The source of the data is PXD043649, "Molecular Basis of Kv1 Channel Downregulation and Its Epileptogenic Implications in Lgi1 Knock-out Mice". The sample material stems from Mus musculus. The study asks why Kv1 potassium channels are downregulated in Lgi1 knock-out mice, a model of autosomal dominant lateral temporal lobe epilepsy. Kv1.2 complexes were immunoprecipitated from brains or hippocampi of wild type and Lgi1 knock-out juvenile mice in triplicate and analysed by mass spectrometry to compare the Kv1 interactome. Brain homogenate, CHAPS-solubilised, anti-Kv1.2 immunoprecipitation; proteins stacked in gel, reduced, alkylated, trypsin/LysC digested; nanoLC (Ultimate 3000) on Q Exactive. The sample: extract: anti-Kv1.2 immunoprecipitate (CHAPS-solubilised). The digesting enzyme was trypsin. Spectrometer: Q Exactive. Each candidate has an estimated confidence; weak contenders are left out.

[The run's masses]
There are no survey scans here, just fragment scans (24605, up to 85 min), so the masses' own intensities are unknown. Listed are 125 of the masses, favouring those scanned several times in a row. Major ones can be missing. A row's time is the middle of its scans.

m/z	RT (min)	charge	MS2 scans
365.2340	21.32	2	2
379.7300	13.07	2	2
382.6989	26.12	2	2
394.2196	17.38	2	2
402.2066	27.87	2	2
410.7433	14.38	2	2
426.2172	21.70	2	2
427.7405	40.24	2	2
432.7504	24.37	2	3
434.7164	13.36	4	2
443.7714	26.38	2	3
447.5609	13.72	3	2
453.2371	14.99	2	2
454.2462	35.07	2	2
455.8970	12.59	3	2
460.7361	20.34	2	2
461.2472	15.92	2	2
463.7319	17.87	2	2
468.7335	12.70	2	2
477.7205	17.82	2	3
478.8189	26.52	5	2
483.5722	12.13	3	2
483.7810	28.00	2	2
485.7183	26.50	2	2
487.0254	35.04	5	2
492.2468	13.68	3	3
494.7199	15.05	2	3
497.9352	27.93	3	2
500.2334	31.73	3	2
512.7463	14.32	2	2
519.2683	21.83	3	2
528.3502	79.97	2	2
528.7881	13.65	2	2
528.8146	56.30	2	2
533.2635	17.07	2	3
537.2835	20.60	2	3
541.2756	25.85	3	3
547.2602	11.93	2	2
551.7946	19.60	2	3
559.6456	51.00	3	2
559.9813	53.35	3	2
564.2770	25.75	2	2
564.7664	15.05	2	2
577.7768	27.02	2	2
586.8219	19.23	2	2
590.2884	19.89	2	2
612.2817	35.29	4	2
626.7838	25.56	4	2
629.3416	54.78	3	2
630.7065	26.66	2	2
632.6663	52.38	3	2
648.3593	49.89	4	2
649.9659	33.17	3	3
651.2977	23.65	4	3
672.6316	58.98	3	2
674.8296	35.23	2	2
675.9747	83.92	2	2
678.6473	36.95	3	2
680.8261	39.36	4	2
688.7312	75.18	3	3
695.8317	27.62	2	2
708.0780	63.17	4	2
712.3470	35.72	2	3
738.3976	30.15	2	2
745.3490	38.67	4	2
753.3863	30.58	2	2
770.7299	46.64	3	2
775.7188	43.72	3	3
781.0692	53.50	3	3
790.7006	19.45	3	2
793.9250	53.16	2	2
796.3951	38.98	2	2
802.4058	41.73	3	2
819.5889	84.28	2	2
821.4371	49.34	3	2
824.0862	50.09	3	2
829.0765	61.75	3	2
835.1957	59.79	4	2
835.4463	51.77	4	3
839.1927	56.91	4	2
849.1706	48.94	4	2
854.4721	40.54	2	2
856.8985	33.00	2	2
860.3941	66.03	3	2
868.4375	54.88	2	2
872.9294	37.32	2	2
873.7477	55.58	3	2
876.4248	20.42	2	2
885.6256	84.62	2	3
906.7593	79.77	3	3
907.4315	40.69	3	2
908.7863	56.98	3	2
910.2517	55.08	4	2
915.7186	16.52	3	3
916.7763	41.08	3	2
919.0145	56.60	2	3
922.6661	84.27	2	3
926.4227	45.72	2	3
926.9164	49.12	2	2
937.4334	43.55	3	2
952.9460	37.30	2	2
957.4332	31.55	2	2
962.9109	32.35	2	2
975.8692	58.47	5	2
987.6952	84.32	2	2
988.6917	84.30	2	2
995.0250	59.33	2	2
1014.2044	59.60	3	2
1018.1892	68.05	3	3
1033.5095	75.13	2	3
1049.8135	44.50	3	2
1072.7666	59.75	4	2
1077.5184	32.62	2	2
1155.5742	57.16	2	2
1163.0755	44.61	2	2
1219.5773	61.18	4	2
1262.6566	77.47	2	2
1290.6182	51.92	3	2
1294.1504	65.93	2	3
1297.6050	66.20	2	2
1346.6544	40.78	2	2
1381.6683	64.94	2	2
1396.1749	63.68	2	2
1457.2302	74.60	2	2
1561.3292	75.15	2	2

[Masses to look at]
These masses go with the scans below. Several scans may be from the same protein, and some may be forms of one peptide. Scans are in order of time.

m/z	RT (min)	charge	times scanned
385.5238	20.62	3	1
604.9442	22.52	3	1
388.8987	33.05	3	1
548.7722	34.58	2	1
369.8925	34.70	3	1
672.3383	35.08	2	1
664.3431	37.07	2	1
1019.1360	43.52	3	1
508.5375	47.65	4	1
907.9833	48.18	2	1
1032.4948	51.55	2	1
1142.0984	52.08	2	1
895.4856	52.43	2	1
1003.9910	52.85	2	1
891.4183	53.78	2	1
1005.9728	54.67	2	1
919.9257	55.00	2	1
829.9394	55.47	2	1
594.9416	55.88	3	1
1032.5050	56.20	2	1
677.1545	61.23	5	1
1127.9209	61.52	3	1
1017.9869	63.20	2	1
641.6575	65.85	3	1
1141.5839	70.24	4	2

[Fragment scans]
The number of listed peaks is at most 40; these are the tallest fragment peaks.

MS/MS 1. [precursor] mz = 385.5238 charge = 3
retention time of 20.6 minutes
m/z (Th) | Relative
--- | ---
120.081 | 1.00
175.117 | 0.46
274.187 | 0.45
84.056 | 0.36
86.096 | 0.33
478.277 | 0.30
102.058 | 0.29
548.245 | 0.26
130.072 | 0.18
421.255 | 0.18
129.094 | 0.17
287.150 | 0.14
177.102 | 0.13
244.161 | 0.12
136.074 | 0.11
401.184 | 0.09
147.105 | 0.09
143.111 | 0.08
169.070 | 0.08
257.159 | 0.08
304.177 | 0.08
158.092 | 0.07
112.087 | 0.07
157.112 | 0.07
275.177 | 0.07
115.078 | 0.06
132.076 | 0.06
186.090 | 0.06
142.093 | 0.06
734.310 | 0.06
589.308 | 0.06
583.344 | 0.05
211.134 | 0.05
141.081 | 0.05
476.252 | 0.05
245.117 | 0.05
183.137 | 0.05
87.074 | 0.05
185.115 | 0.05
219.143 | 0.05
First choice: FREDEGFVR 0.99
Source protein: Potassium voltage-gated channel subfamily A member 4 (Kcna4, Q61423)
Peak identities: F immonium = 120.081, y1 = 175.117, y2 = 274.187, y4 = 478.277, b4 = 548.245, y3 = 421.255, b2-NH3 = 287.150, y2-NH3 = 257.159, b2 = 304.177, y1-NH3 = 158.092, R-NH3 immonium = 112.087, b6 = 734.310, y5-H2O = 589.308, y3 2+ = 211.134

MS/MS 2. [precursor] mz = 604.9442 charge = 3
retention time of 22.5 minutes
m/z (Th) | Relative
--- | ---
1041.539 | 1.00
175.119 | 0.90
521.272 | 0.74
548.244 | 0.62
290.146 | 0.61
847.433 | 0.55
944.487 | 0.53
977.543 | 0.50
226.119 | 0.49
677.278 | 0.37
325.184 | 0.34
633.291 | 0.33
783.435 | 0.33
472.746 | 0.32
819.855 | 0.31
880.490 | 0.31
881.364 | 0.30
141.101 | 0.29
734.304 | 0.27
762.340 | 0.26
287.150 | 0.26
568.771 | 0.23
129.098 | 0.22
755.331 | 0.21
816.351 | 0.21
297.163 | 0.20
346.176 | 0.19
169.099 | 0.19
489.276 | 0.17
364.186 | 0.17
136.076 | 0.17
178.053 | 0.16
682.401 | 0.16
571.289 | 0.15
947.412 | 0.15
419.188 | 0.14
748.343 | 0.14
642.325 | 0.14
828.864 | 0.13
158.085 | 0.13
Against scan 1, the neutral mass is about 658.26 Da heavier. The peaks in common include that scan's b4, b6 and y1.
First choice: FREDEGFVREEEDR 0.99
Source protein: Potassium voltage-gated channel subfamily A member 4 (Kcna4, Q61423)
Peak identities: y1 = 175.119, b4 = 548.244, y2 = 290.146, b5 = 677.278, b10 2+ = 633.291, b13 2+ = 819.855, b7 = 881.364, b6 = 734.304, b12 2+ = 762.340, b2-NH3 = 287.150, b9 2+ = 568.771, y12 2+ = 755.331, y6-NH3 = 816.351, y3 = 419.188

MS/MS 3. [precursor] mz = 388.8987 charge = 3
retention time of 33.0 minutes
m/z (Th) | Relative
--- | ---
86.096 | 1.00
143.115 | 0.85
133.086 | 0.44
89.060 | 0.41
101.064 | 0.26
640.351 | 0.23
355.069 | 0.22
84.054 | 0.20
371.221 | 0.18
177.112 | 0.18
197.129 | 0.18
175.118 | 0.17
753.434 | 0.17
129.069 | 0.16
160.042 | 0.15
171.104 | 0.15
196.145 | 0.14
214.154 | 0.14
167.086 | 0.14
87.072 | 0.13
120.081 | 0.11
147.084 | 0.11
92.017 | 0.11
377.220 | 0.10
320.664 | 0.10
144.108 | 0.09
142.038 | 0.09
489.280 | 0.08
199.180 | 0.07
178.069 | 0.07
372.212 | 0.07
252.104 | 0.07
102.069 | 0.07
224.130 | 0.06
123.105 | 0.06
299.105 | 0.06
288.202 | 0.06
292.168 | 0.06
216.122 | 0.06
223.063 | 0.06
First choice: GLQILGH[+57.0215]TLR 0.75 / something unlisted 0.25
Source protein: Potassium voltage-gated channel subfamily A member 4 (Kcna4, Q61423), if the peptide is right
Peak identities: L/I immonium = 86.096, y5 = 640.351, y1 = 175.118, y6 = 753.434, y6 2+ = 377.220, y8-NH3 2+ = 489.280, y2 = 288.202, y4 2+ = 292.168

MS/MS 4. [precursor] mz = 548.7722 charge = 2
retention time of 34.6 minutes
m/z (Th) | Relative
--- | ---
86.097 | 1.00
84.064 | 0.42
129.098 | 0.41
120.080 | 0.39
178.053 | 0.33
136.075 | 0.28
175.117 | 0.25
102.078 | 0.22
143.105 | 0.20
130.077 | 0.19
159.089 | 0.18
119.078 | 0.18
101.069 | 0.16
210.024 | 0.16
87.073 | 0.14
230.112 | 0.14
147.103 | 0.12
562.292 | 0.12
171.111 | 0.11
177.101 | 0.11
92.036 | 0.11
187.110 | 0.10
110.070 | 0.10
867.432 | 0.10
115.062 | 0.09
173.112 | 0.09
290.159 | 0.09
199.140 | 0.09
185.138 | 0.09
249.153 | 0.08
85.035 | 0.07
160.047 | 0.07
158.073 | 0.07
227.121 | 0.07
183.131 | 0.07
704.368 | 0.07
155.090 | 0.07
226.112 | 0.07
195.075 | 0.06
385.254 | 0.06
First choice: TQYFD[+57.0215]PLR 0.55 / something unlisted 0.45
Source protein: Potassium voltage-gated channel subfamily A member 4 (Kcna4, Q61423), if the peptide is right
Peak identities: L/I immonium = 86.097, F immonium = 120.080, Y immonium = 136.075, y1 = 175.117, Q immonium = 101.069, b2 = 230.112, y6 = 867.432, y5 = 704.368, y3 = 385.254

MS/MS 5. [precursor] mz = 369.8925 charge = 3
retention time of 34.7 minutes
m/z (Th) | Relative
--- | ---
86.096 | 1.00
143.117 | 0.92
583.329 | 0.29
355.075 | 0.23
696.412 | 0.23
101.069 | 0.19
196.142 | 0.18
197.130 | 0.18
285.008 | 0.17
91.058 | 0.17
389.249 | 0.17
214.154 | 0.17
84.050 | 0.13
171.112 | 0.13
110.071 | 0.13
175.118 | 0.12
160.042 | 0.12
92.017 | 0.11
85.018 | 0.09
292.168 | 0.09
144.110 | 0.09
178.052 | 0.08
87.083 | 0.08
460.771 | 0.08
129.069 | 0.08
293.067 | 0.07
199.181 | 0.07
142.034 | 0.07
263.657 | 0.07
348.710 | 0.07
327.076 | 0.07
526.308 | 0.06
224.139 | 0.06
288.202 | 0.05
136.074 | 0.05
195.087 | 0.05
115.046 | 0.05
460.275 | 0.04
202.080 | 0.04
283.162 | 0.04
First choice: GLQILGHTLR 0.99
Source protein: Potassium voltage-gated channel subfamily A member 4 (Kcna4, Q61423)
Peak identities: L/I immonium = 86.096, a2 = 143.117, y5 = 583.329, y6 = 696.412, y3 = 389.249, b2 = 171.112, H immonium = 110.071, y1 = 175.118, y5 2+ = 292.168, y8-NH3 2+ = 460.771, y4 2+ = 263.657, y6 2+ = 348.710, y4 = 526.308, y2 = 288.202, internal GH = 195.087, y8-H2O 2+ = 460.275, y5-H2O 2+ = 283.162

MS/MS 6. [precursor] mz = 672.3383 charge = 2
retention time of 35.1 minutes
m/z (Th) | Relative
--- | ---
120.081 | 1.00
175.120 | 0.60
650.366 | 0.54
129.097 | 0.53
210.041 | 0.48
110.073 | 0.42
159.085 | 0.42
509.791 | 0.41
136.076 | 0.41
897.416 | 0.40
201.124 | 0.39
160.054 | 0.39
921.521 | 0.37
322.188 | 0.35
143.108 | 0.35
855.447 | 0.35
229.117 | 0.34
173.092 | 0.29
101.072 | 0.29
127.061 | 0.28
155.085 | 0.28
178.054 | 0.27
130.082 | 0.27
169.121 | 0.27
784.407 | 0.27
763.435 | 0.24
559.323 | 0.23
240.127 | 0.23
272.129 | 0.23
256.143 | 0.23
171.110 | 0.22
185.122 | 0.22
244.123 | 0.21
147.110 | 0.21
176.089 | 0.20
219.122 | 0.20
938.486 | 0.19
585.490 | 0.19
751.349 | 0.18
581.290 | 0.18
First choice: DLIM[+15.9949]ALSAGGHSR 0.90
Source protein: Potassium voltage-gated channel subfamily A member 4 (Kcna4, Q61423)
Peak identities: y1 = 175.120, H immonium = 110.073, a2 = 201.124, y9 = 855.447, b2 = 229.117, y8 = 784.407, y10-CH4SO = 938.486

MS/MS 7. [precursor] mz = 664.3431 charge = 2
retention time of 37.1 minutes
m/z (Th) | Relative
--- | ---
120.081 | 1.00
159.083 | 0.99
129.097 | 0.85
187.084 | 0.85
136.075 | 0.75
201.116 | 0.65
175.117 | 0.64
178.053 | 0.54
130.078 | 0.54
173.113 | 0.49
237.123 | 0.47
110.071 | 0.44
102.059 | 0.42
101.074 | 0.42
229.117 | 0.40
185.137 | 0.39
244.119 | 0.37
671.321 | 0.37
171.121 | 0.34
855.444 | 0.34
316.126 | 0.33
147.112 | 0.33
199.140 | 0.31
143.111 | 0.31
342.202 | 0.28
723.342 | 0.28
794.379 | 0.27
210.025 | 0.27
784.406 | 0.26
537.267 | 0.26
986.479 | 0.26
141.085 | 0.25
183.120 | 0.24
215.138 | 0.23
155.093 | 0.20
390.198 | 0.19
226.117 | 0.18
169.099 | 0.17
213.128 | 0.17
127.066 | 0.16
Against scan 6, the neutral mass is about 15.99 Da lighter. Shared peaks include scan 6's b2, y1, y8 and y9.
First choice: DLIMALSAGGHSR 0.99
Source protein: Potassium voltage-gated channel subfamily A member 4 (Kcna4, Q61423)
Peak identities: y1 = 175.117, H immonium = 110.071, b2 = 229.117, y7 = 671.321, y9 = 855.444, b3 = 342.202, y8 = 784.406, y10 = 986.479

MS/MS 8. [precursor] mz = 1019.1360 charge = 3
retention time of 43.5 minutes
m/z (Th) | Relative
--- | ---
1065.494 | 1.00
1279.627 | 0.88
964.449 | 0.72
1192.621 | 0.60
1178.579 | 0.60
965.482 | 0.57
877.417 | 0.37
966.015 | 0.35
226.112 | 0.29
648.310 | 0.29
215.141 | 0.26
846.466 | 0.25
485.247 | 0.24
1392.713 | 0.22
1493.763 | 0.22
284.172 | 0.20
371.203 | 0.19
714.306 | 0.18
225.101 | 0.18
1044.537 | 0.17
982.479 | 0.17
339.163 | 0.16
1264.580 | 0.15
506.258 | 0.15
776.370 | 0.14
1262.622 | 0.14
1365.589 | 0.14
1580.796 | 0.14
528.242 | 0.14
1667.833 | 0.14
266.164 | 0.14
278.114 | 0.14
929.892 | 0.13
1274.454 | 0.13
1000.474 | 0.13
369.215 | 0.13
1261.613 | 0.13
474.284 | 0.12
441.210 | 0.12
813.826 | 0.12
First choice: TPQNSADC[+57.0215]TYHLSSTLTLTSTQYNSHK 0.75 / something unlisted 0.25
Peak identities: y9 = 1065.494, y11 = 1279.627, y8 = 964.449, y10 = 1178.579, y7 = 877.417, y5 = 648.310, internal TL = 215.141, y4 = 485.247, y12 = 1392.713, y13 = 1493.763, y2 = 284.172, y3 = 371.203, b7 = 714.306, y22 2+ = 1264.580, y6 = 776.370, y11-H2O iso1 = 1262.622, y14 = 1580.796, b5 = 528.242, y15 = 1667.833, y2-H2O = 266.164, internal YN = 278.114, y11-H2O = 1261.613, b4 = 441.210

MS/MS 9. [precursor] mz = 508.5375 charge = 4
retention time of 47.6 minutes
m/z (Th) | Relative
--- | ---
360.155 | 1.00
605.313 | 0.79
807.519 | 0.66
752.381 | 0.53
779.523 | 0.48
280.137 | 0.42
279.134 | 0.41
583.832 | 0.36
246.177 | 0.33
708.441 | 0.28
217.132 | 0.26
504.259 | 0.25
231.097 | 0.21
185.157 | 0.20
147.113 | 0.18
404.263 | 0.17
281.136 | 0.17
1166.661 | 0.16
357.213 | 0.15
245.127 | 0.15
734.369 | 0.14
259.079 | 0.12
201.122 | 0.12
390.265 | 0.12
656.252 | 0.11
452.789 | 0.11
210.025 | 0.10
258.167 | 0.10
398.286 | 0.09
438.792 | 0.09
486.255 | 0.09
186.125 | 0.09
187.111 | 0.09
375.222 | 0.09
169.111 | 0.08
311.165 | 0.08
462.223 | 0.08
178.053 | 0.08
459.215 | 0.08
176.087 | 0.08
First choice: LKRPVNVPFDIFTEEVK 0.99
Source protein: Potassium voltage-gated channel subfamily A member 4 (Kcna4, Q61423)
Peak identities: internal PFD = 360.155, y5 = 605.313, b7 = 807.519, y6 = 752.381, a7 = 779.523, b10 2+ = 583.832, y2 = 246.177, internal PF-CO = 217.132, internal TE = 231.097, y1 = 147.113, b7 2+ = 404.263, b10 = 1166.661, y3-H2O = 357.213, internal PF = 245.127, y6-H2O = 734.369, b8 2+ = 452.789, b3 = 398.286, y4-H2O = 486.255, y3 = 375.222

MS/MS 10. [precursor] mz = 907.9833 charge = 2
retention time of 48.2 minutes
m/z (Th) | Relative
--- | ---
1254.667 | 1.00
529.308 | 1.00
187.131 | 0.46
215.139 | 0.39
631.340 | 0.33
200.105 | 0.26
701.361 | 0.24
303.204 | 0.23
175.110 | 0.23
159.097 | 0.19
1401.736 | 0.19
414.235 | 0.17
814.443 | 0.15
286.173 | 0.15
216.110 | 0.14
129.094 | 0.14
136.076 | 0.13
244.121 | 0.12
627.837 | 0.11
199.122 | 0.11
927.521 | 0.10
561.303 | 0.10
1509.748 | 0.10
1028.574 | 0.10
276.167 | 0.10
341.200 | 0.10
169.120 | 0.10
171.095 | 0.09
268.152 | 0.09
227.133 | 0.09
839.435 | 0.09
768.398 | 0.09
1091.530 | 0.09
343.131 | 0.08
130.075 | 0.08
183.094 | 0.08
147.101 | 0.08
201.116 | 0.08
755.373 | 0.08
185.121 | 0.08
First choice: TLAQFPETLLGDPEKR 0.99
Source protein: Potassium voltage-gated channel subfamily A member 4 (Kcna4, Q61423)
Peak identities: y11 = 1254.667, y4 = 529.308, b2 = 215.139, internal AQ = 200.105, y6 = 701.361, y12 = 1401.736, b4 = 414.235, y7 = 814.443, b3 = 286.173, y11 2+ = 627.837, y8 = 927.521, b5 = 561.303, y9 = 1028.574

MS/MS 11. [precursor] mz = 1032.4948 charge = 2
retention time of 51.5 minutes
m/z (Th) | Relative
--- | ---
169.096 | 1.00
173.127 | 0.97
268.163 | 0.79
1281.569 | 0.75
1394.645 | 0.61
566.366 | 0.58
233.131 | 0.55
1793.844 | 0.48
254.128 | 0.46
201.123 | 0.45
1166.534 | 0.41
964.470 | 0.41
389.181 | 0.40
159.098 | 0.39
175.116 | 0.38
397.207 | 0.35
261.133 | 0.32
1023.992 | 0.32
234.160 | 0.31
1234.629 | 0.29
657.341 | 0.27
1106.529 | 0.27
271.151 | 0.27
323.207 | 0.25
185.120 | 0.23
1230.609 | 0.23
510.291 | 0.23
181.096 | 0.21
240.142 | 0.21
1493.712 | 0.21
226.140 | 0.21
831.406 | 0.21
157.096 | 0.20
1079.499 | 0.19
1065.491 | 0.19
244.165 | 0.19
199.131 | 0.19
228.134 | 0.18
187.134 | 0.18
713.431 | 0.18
First choice: NRPSFD[+57.0215]AILYYYQSGGR 0.35 / something unlisted 0.65
Source protein: Potassium voltage-gated channel subfamily A member 4 (Kcna4, Q61423) (or a close relative), if the peptide is right
Peak identities: y15 = 1793.844, b2-NH3 = 254.128, y1 = 175.116, p-NH3 2+ = 1023.992, b10 = 1234.629, y9 = 1106.529, b2 = 271.151

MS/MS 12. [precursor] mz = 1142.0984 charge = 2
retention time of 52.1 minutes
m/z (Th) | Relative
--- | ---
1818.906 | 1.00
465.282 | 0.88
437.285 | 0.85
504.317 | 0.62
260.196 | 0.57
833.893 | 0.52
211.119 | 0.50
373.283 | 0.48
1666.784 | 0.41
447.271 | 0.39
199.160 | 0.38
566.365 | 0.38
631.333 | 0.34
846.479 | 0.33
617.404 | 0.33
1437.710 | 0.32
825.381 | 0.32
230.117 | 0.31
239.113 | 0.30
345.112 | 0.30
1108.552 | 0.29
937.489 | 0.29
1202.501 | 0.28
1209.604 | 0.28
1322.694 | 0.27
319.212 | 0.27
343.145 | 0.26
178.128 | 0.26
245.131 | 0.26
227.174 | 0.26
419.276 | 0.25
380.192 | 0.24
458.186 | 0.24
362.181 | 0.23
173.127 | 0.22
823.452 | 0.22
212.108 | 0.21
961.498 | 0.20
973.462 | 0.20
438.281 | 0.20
First choice: IITHPNFNGNTLDNDIMLIK 0.99
Source protein: Trypsin (P00761, Sus scrofa), a common contaminant
Peak identities: y16 = 1818.906, b4 = 465.282, a4 = 437.285, y4 = 504.317, y2 = 260.196, b15 2+ = 833.893, internal TH-CO = 211.119, y3 = 373.283, b15 = 1666.784, b4-H2O = 447.271, y7 = 846.479, y5 = 617.404, b13 = 1437.710, b15-NH3 2+ = 825.381, internal TH = 239.113, b10 = 1108.552, b8 = 937.489, b11 = 1209.604, b12 = 1322.694, internal IM = 245.131, b2 = 227.174, internal LDND = 458.186, b7 = 823.452, y8 = 961.498

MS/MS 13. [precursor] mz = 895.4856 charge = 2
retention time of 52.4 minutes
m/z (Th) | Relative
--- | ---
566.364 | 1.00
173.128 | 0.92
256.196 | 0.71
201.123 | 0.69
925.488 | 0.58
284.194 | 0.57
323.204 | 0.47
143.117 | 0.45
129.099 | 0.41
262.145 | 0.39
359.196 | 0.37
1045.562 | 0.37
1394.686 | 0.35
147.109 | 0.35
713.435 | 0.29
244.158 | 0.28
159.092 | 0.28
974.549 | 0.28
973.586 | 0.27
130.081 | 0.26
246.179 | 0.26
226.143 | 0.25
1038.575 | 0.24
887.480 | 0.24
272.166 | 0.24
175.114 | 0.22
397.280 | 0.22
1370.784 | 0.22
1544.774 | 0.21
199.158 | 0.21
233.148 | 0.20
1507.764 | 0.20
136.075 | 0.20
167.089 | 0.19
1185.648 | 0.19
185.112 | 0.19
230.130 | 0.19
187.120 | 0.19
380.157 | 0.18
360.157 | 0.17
First choice: RPVNVPFDIFTEEVK 0.90
Source protein: Potassium voltage-gated channel subfamily A member 4 (Kcna4, Q61423)
Peak identities: b8 = 925.488, y2 = 246.179, b9 = 1038.575, b13 = 1544.774, b10 = 1185.648

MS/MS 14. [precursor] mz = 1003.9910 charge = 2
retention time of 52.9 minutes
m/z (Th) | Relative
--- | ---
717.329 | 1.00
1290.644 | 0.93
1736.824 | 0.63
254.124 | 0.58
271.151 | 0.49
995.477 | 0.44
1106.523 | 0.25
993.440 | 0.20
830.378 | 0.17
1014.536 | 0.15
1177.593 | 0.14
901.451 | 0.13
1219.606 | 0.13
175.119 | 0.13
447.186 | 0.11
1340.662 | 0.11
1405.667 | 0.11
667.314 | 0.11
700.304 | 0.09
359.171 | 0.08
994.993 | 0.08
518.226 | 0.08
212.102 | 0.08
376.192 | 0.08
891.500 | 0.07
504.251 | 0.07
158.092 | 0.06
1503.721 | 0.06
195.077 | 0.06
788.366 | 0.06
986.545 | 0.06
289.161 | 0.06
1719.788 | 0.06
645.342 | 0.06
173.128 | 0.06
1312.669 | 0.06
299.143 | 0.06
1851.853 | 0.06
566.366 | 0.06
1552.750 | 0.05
First choice: NRPSFDAILYYYQSGGR 0.99
Source protein: Potassium voltage-gated channel subfamily A member 4 (Kcna4, Q61423) (or a close relative)
Peak identities: b6 = 717.329, y11 = 1290.644, y15 = 1736.824, b2-NH3 = 254.124, b2 = 271.151, p-NH3 2+ = 995.477, y9 = 1106.523, y8 = 993.440, y7 = 830.378, b9 = 1014.536, b10 = 1177.593, b8 = 901.451, y10 = 1219.606, y1 = 175.119, internal PSFD = 447.186, b11 = 1340.662, y12 = 1405.667, y6 = 667.314, b6-NH3 = 700.304, y4-NH3 = 359.171, internal PSFDA = 518.226, y4 = 376.192, y5 = 504.251, y1-NH3 = 158.092, b12 = 1503.721, b7 = 788.366, a9 = 986.545, y3 = 289.161, y15-NH3 = 1719.788, a11 = 1312.669, y13 = 1552.750

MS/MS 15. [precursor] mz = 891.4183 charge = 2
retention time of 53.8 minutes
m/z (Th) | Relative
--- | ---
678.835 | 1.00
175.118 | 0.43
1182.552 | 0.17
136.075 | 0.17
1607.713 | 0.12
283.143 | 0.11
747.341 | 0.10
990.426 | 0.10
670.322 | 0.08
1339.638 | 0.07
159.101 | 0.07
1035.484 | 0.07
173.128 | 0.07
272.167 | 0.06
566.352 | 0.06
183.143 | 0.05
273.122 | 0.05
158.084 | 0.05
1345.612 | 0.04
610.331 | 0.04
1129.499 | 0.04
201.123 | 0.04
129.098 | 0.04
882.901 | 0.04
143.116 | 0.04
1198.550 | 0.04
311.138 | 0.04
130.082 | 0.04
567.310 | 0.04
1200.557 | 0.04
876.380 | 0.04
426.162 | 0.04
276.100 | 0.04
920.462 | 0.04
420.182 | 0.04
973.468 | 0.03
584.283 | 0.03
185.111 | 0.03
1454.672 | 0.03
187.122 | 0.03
First choice: YFDPLRNEYFFDR 0.99
Source protein: Potassium voltage-gated channel subfamily A member 4 (Kcna4, Q61423) (or a close relative)
Peak identities: y10 2+ = 678.835, y1 = 175.118, Y immonium = 136.075, b12 = 1607.713, a2 = 283.143, y5 = 747.341, y7 = 990.426, y10-NH3 2+ = 670.322, y10-NH3 = 1339.638, b8 = 1035.484, y2-NH3 = 273.122, b10 = 1345.612, internal PLRNE = 610.331, y8-NH3 = 1129.499, p-NH3 2+ = 882.901, b9 = 1198.550, b2 = 311.138, y6 = 876.380, b3 = 426.162, y3-NH3 = 420.182, y4 = 584.283, y11-NH3 = 1454.672

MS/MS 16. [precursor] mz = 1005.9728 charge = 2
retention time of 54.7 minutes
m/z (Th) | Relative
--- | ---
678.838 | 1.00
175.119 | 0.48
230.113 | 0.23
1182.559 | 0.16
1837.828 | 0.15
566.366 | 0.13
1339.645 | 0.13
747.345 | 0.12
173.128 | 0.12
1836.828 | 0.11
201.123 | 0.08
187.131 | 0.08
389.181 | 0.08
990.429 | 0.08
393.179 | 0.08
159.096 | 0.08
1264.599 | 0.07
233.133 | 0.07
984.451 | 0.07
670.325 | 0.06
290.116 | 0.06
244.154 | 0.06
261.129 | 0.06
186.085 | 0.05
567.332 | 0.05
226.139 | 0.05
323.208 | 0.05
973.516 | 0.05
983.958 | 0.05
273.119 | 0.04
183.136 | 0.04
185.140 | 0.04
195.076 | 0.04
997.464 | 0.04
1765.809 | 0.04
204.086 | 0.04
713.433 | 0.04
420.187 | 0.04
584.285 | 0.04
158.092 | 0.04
Against scan 15, the neutral mass is about 229.11 Da heavier. Recurring here: that scan's y1, y4, y5, y7 and y10 2+. Shifted by that mass: scan 15's b8 to 1264.599 (b10 here), b12 to 1836.828 (b14 here).
First choice: TQYFDPLRNEYFFDR 0.99
Source protein: Potassium voltage-gated channel subfamily A member 4 (Kcna4, Q61423)
Peak identities: y10 2+ = 678.838, y1 = 175.119, b2 = 230.113, b14 iso1 = 1837.828, y10-NH3 = 1339.645, y5 = 747.345, b14 = 1836.828, y7 = 990.429, b3 = 393.179, b10 = 1264.599, y10-NH3 2+ = 670.325, y2-NH3 = 273.119, p-NH3 2+ = 997.464, y3-NH3 = 420.187, y4 = 584.285, y1-NH3 = 158.092

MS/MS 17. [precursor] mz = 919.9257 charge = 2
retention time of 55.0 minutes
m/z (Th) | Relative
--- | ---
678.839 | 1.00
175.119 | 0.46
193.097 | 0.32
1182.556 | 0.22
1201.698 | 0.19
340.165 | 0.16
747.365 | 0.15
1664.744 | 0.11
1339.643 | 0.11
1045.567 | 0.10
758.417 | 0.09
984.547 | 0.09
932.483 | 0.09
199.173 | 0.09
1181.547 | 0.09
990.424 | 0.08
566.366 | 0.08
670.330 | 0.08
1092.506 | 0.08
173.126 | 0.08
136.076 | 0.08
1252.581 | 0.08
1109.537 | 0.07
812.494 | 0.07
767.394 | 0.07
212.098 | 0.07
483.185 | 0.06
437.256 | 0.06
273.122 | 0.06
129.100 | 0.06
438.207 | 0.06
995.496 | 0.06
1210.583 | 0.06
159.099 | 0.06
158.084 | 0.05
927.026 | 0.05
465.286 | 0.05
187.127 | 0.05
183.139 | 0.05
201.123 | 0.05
First choice: [+57.0215]-YFDPLRNEYFFDR 0.20 / YFD[+57.0215]PLRNEYFFDR 0.15 / something unlisted 0.65
Too few site-determining ions to place the modification firmly.
Source protein: Potassium voltage-gated channel subfamily A member 4 (Kcna4, Q61423) (or a close relative), if the peptide is right
Peak identities (first sequence): y10 2+ = 678.839, y1 = 175.119, a1 = 193.097, a2 = 340.165, b12 = 1664.744, y10-NH3 = 1339.643, y7 = 990.424, y10-NH3 2+ = 670.330, b8 = 1092.506, Y immonium = 136.076, b3 = 483.185, y2-NH3 = 273.122

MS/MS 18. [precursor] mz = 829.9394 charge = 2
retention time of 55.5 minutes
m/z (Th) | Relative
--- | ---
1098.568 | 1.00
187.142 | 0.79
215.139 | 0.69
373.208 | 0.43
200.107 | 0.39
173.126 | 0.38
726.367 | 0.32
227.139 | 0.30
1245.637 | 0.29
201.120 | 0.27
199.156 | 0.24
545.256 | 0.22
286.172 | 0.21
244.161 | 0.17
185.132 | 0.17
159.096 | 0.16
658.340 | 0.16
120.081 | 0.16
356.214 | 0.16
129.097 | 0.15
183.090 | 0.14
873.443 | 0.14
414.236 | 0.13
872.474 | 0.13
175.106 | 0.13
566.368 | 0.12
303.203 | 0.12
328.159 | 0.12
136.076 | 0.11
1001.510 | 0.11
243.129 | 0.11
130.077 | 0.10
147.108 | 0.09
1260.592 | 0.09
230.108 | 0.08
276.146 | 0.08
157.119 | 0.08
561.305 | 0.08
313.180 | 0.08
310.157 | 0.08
Against scan 10, the neutral mass is about 156.09 Da lighter. Recurring here: scan 10's b2, b4 and b5. Shifted by that mass: scan 10's y7 to 658.340 (y6 here), y9 to 872.474 (y8 here), y11 to 1098.568 (y10 here), y12 to 1245.637 (y11 here).
First choice: TLAQFPETLLGDPEK 0.99
Source protein: Potassium voltage-gated channel subfamily A member 4 (Kcna4, Q61423)
Peak identities: y10 = 1098.568, a2 = 187.142, b2 = 215.139, y3 = 373.208, y11 = 1245.637, y5 = 545.256, y6 = 658.340, F immonium = 120.081, b4 = 414.236, y8 = 872.474, y9 = 1001.510, b5 = 561.305

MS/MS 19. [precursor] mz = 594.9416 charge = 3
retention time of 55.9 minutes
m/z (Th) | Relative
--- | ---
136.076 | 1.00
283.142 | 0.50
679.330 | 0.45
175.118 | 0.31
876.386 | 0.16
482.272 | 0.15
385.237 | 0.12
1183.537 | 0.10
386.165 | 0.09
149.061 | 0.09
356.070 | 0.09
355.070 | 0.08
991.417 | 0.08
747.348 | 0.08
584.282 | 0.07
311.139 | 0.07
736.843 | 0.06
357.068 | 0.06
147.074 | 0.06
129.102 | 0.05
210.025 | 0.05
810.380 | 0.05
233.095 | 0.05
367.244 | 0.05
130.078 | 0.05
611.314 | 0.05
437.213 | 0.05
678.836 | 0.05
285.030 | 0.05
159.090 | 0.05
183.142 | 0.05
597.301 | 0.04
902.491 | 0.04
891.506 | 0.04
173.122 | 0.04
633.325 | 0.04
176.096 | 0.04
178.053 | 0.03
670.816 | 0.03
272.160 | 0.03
Compared with scan 15, this peptide measures about 0.98 Da heavier. Recurring here: scan 15's b2, y1, y4, y5 and y6. Shifted by that mass, divided by the ion's charge: scan 15's y7 to 991.417, y10 2+ to 679.330.
First choice: YFDPLRN[+0.9840]EYFFDR 0.99
Source protein: Potassium voltage-gated channel subfamily A member 4 (Kcna4, Q61423) (or a close relative)
Peak identities: Y immonium = 136.076, a2 = 283.142, y10 2+ = 679.330, y1 = 175.118, y6 = 876.386, internal DPLR = 482.272, y7 = 991.417, y5 = 747.348, y4 = 584.282, b2 = 311.139, y11 2+ = 736.843, y12 2+ = 810.380, internal PLR = 367.244, internal PLRN[+0.9840]E = 611.314, y3 = 437.213, y10-NH3 2+ = 670.816

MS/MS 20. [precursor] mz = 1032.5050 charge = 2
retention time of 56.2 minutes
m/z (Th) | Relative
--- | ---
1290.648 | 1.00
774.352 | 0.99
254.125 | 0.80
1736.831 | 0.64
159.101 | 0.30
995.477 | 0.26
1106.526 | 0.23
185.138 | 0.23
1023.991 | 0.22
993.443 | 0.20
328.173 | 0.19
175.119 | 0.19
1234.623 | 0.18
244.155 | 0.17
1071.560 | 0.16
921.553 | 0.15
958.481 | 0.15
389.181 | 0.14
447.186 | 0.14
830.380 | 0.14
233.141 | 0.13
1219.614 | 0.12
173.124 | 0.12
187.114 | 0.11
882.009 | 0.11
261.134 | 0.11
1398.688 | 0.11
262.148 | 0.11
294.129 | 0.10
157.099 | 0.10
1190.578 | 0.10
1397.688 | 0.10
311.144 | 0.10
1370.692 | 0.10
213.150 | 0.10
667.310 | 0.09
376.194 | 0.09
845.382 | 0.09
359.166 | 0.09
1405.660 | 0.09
Against scan 14, the neutral mass is about 57.03 Da heavier. The peaks in common include scan 14's y1, y4, y7, y8, y9, y10, y11 and y15. Shifted by that mass: that scan's b2 to 328.173, b6 to 774.352, b8 to 958.481, b9 to 1071.560, b10 to 1234.623.
First choice: [+57.0215]-NRPSFDAILYYYQSGGR 0.70 / something unlisted 0.30
Source protein: Potassium voltage-gated channel subfamily A member 4 (Kcna4, Q61423) (or a close relative), if the peptide is right
Peak identities: y11 = 1290.648, b6 = 774.352, y15 = 1736.831, y9 = 1106.526, p-NH3 2+ = 1023.991, y8 = 993.443, b2 = 328.173, y1 = 175.119, b10 = 1234.623, b9 = 1071.560, b8 = 958.481, internal PSFD = 447.186, y7 = 830.380, y10 = 1219.614, b11 iso1 = 1398.688, b11 = 1397.688, b2-NH3 = 311.144, y4 = 376.194, y4-NH3 = 359.166

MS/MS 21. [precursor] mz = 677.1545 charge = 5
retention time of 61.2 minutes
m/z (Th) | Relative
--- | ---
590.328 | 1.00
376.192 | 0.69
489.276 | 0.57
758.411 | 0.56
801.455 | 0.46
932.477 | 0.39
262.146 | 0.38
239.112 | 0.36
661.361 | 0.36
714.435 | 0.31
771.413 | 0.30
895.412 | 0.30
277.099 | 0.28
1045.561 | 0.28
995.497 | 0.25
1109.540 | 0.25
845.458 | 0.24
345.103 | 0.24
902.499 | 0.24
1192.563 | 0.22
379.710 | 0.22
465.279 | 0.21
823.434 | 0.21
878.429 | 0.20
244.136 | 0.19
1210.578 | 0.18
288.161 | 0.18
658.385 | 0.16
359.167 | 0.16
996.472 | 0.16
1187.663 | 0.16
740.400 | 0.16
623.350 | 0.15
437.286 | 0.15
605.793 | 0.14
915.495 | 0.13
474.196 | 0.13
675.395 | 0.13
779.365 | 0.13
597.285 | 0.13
First choice: IITHPNFNGNTLDNDIMLIK[+72.0211]LSSPATLNSR 0.35 / something unlisted 0.65
Source protein: Trypsin (P00761, Sus scrofa), a common contaminant, if the peptide is right
Peak identities: y5 = 590.328, y3 = 376.192, y4 = 489.276, y7 = 758.411, y9 = 932.477, y2 = 262.146, internal TH = 239.112, y6 = 661.361, y10 = 1045.561, y8 = 845.458, internal DND = 345.103, b11-NH3 = 1192.563, y7 2+ = 379.710, b4 = 465.279, b7 = 823.434, y2-H2O = 244.136, y3-NH3 = 359.167, y7-H2O = 740.400, y11 2+ = 623.350, a4 = 437.286, internal NDIM = 474.196

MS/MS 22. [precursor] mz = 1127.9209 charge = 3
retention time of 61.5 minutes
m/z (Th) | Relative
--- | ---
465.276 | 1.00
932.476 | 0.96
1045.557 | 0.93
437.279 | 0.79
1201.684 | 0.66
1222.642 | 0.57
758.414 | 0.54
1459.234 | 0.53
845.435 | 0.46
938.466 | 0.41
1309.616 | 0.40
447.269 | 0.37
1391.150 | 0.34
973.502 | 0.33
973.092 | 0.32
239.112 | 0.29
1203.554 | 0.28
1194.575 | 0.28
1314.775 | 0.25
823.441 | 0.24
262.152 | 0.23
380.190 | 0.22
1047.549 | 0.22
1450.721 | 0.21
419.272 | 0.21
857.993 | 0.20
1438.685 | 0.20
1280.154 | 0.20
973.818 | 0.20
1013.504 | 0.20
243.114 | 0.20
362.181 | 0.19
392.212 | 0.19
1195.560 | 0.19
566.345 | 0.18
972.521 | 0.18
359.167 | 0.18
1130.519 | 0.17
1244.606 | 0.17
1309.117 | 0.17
First choice: no peptide assigned

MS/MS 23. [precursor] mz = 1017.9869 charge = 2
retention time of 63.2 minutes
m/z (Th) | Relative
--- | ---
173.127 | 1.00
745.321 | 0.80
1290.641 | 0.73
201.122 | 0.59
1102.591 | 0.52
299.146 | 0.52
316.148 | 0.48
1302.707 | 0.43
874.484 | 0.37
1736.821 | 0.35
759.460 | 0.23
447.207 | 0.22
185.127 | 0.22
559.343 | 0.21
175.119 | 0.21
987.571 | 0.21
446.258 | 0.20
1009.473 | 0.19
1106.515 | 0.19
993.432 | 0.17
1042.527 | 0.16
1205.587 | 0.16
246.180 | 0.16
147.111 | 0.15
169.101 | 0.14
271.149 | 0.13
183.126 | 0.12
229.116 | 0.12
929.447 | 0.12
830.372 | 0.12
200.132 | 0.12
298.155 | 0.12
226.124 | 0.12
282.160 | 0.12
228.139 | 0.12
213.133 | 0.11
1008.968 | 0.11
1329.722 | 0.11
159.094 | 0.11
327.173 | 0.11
First choice: [+27.9949]-NRPSFDAILYYYQSGGR 0.35 / something unlisted 0.65
Source protein: Potassium voltage-gated channel subfamily A member 4 (Kcna4, Q61423) (or a close relative), if the peptide is right
Peak identities: b6 = 745.321, y11 = 1290.641, b2 = 299.146, y15 = 1736.821, y1 = 175.119, p-NH3 2+ = 1009.473, y9 = 1106.515, y8 = 993.432, b9 = 1042.527, b10 = 1205.587, a2 = 271.149, b8 = 929.447, y7 = 830.372, p-H2O 2+ = 1008.968

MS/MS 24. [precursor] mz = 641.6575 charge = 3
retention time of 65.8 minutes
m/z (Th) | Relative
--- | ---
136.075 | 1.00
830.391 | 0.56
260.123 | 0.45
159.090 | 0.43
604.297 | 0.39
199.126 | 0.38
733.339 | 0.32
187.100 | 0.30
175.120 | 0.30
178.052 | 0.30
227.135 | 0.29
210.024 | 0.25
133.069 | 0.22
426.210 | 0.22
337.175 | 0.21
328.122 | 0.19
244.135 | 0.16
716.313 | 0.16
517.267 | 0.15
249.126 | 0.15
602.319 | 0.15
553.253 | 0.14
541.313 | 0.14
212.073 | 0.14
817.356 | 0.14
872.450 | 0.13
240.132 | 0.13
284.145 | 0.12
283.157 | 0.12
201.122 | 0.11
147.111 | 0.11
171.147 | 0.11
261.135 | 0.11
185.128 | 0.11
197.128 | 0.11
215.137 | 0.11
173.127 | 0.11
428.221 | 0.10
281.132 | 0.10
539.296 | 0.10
First choice: QIWLLFEYPESSSPAR 0.90
Source protein: Potassium voltage-gated channel subfamily A member 4 (Kcna4, Q61423)
Peak identities: Y immonium = 136.075, y8 = 830.391, W immonium = 159.090, y6 = 604.297, y7 = 733.339, y7-NH3 = 716.313, y5 = 517.267, b4 = 541.313, b3 = 428.221

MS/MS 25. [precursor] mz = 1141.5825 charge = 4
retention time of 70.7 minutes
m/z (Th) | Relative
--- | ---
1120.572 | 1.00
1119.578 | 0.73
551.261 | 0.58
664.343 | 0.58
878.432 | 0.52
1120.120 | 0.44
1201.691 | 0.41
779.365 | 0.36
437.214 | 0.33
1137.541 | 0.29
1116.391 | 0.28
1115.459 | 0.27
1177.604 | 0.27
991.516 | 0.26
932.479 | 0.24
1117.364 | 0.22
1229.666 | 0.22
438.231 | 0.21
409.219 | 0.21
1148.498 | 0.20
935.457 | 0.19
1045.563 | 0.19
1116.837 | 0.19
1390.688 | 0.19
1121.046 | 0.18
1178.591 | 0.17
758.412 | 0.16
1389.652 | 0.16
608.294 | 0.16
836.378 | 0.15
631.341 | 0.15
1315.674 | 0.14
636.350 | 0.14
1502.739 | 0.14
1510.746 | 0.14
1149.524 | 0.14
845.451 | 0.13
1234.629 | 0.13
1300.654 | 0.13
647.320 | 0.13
First choice: LGEHNIDVLEGNEQFINAAK[+72.0211]IITHPNFNGNTLDNDIM[+15.9949]LIK 0.25 / something unlisted 0.75
Source protein: Trypsin (P00761, Sus scrofa), a common contaminant, if the peptide is right
Peak identities: b10 = 1120.572, b5 = 551.261, b6 = 664.343, b8 = 878.432, b7 = 779.365, b4 = 437.214, b11 = 1177.604, b9 = 991.516, a4 = 409.219, a6 = 636.350, y7-NH3 = 845.451, b33 3+ = 1234.629, y34 3+ = 1300.654, b6-NH3 = 647.320

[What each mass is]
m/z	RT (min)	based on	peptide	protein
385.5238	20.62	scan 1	FREDEGFVR	Kcna4
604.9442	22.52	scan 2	FREDEGFVREEEDR	Kcna4
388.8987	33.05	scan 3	GLQILGH[+57.0215]TLR (uncertain)	Kcna4, if the peptide is right
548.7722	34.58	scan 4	TQYFD[+57.0215]PLR (uncertain)	Kcna4, if the peptide is right
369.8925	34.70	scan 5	GLQILGHTLR	Kcna4
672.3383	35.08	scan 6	DLIM[+15.9949]ALSAGGHSR	Kcna4
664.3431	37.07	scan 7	DLIMALSAGGHSR	Kcna4
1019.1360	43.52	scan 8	TPQNSADC[+57.0215]TYHLSSTLTLTSTQYNSHK (uncertain)	-
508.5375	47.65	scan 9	LKRPVNVPFDIFTEEVK	Kcna4
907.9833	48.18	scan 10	TLAQFPETLLGDPEKR	Kcna4
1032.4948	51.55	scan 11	NRPSFD[+57.0215]AILYYYQSGGR (only a guess)	Kcna4 (or a close relative), if the peptide is right
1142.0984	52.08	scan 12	IITHPNFNGNTLDNDIMLIK	Trypsin (P00761) of Sus scrofa, a contaminant
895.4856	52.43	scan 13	RPVNVPFDIFTEEVK	Kcna4
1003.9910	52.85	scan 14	NRPSFDAILYYYQSGGR	Kcna4 (or a close relative)
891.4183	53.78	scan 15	YFDPLRNEYFFDR	Kcna4 (or a close relative)
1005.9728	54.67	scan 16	TQYFDPLRNEYFFDR	Kcna4
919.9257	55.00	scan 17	[+57.0215]-YFDPLRNEYFFDR (only a guess)	Kcna4 (or a close relative), if the peptide is right
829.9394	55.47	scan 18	TLAQFPETLLGDPEK	Kcna4
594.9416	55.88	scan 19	YFDPLRN[+0.9840]EYFFDR	Kcna4 (or a close relative)
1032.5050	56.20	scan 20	[+57.0215]-NRPSFDAILYYYQSGGR (uncertain)	Kcna4 (or a close relative), if the peptide is right
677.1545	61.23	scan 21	IITHPNFNGNTLDNDIMLIK[+72.0211]LSSPATLNSR (only a guess)	Trypsin (P00761) of Sus scrofa, a contaminant, if the peptide is right
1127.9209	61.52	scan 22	unassigned	-
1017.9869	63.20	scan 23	[+27.9949]-NRPSFDAILYYYQSGGR (only a guess)	Kcna4 (or a close relative), if the peptide is right
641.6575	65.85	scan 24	QIWLLFEYPESSSPAR	Kcna4
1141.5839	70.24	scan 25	LGEHNIDVLEGNEQFINAAK[+72.0211]IITHPNFNGNTLDNDIM[+15.9949]LIK (only a guess)	Trypsin (P00761) of Sus scrofa, a contaminant, if the peptide is right

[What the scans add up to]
- Scans 1, 2, 5, 6, 7, 9, 10, 13, 14, 15, 16, 18, 19 and 24: 12 peptides of Potassium voltage-gated channel subfamily A member 4 (Kcna4, Q61423). These scans cover residues 194-258, 270-283, 293-308, 338-350 and 464-473 of its 654 residues. 2 of the peptides could also come from a close relative. Scans 3, 4, 11, 17, 20 and 23 may belong here too.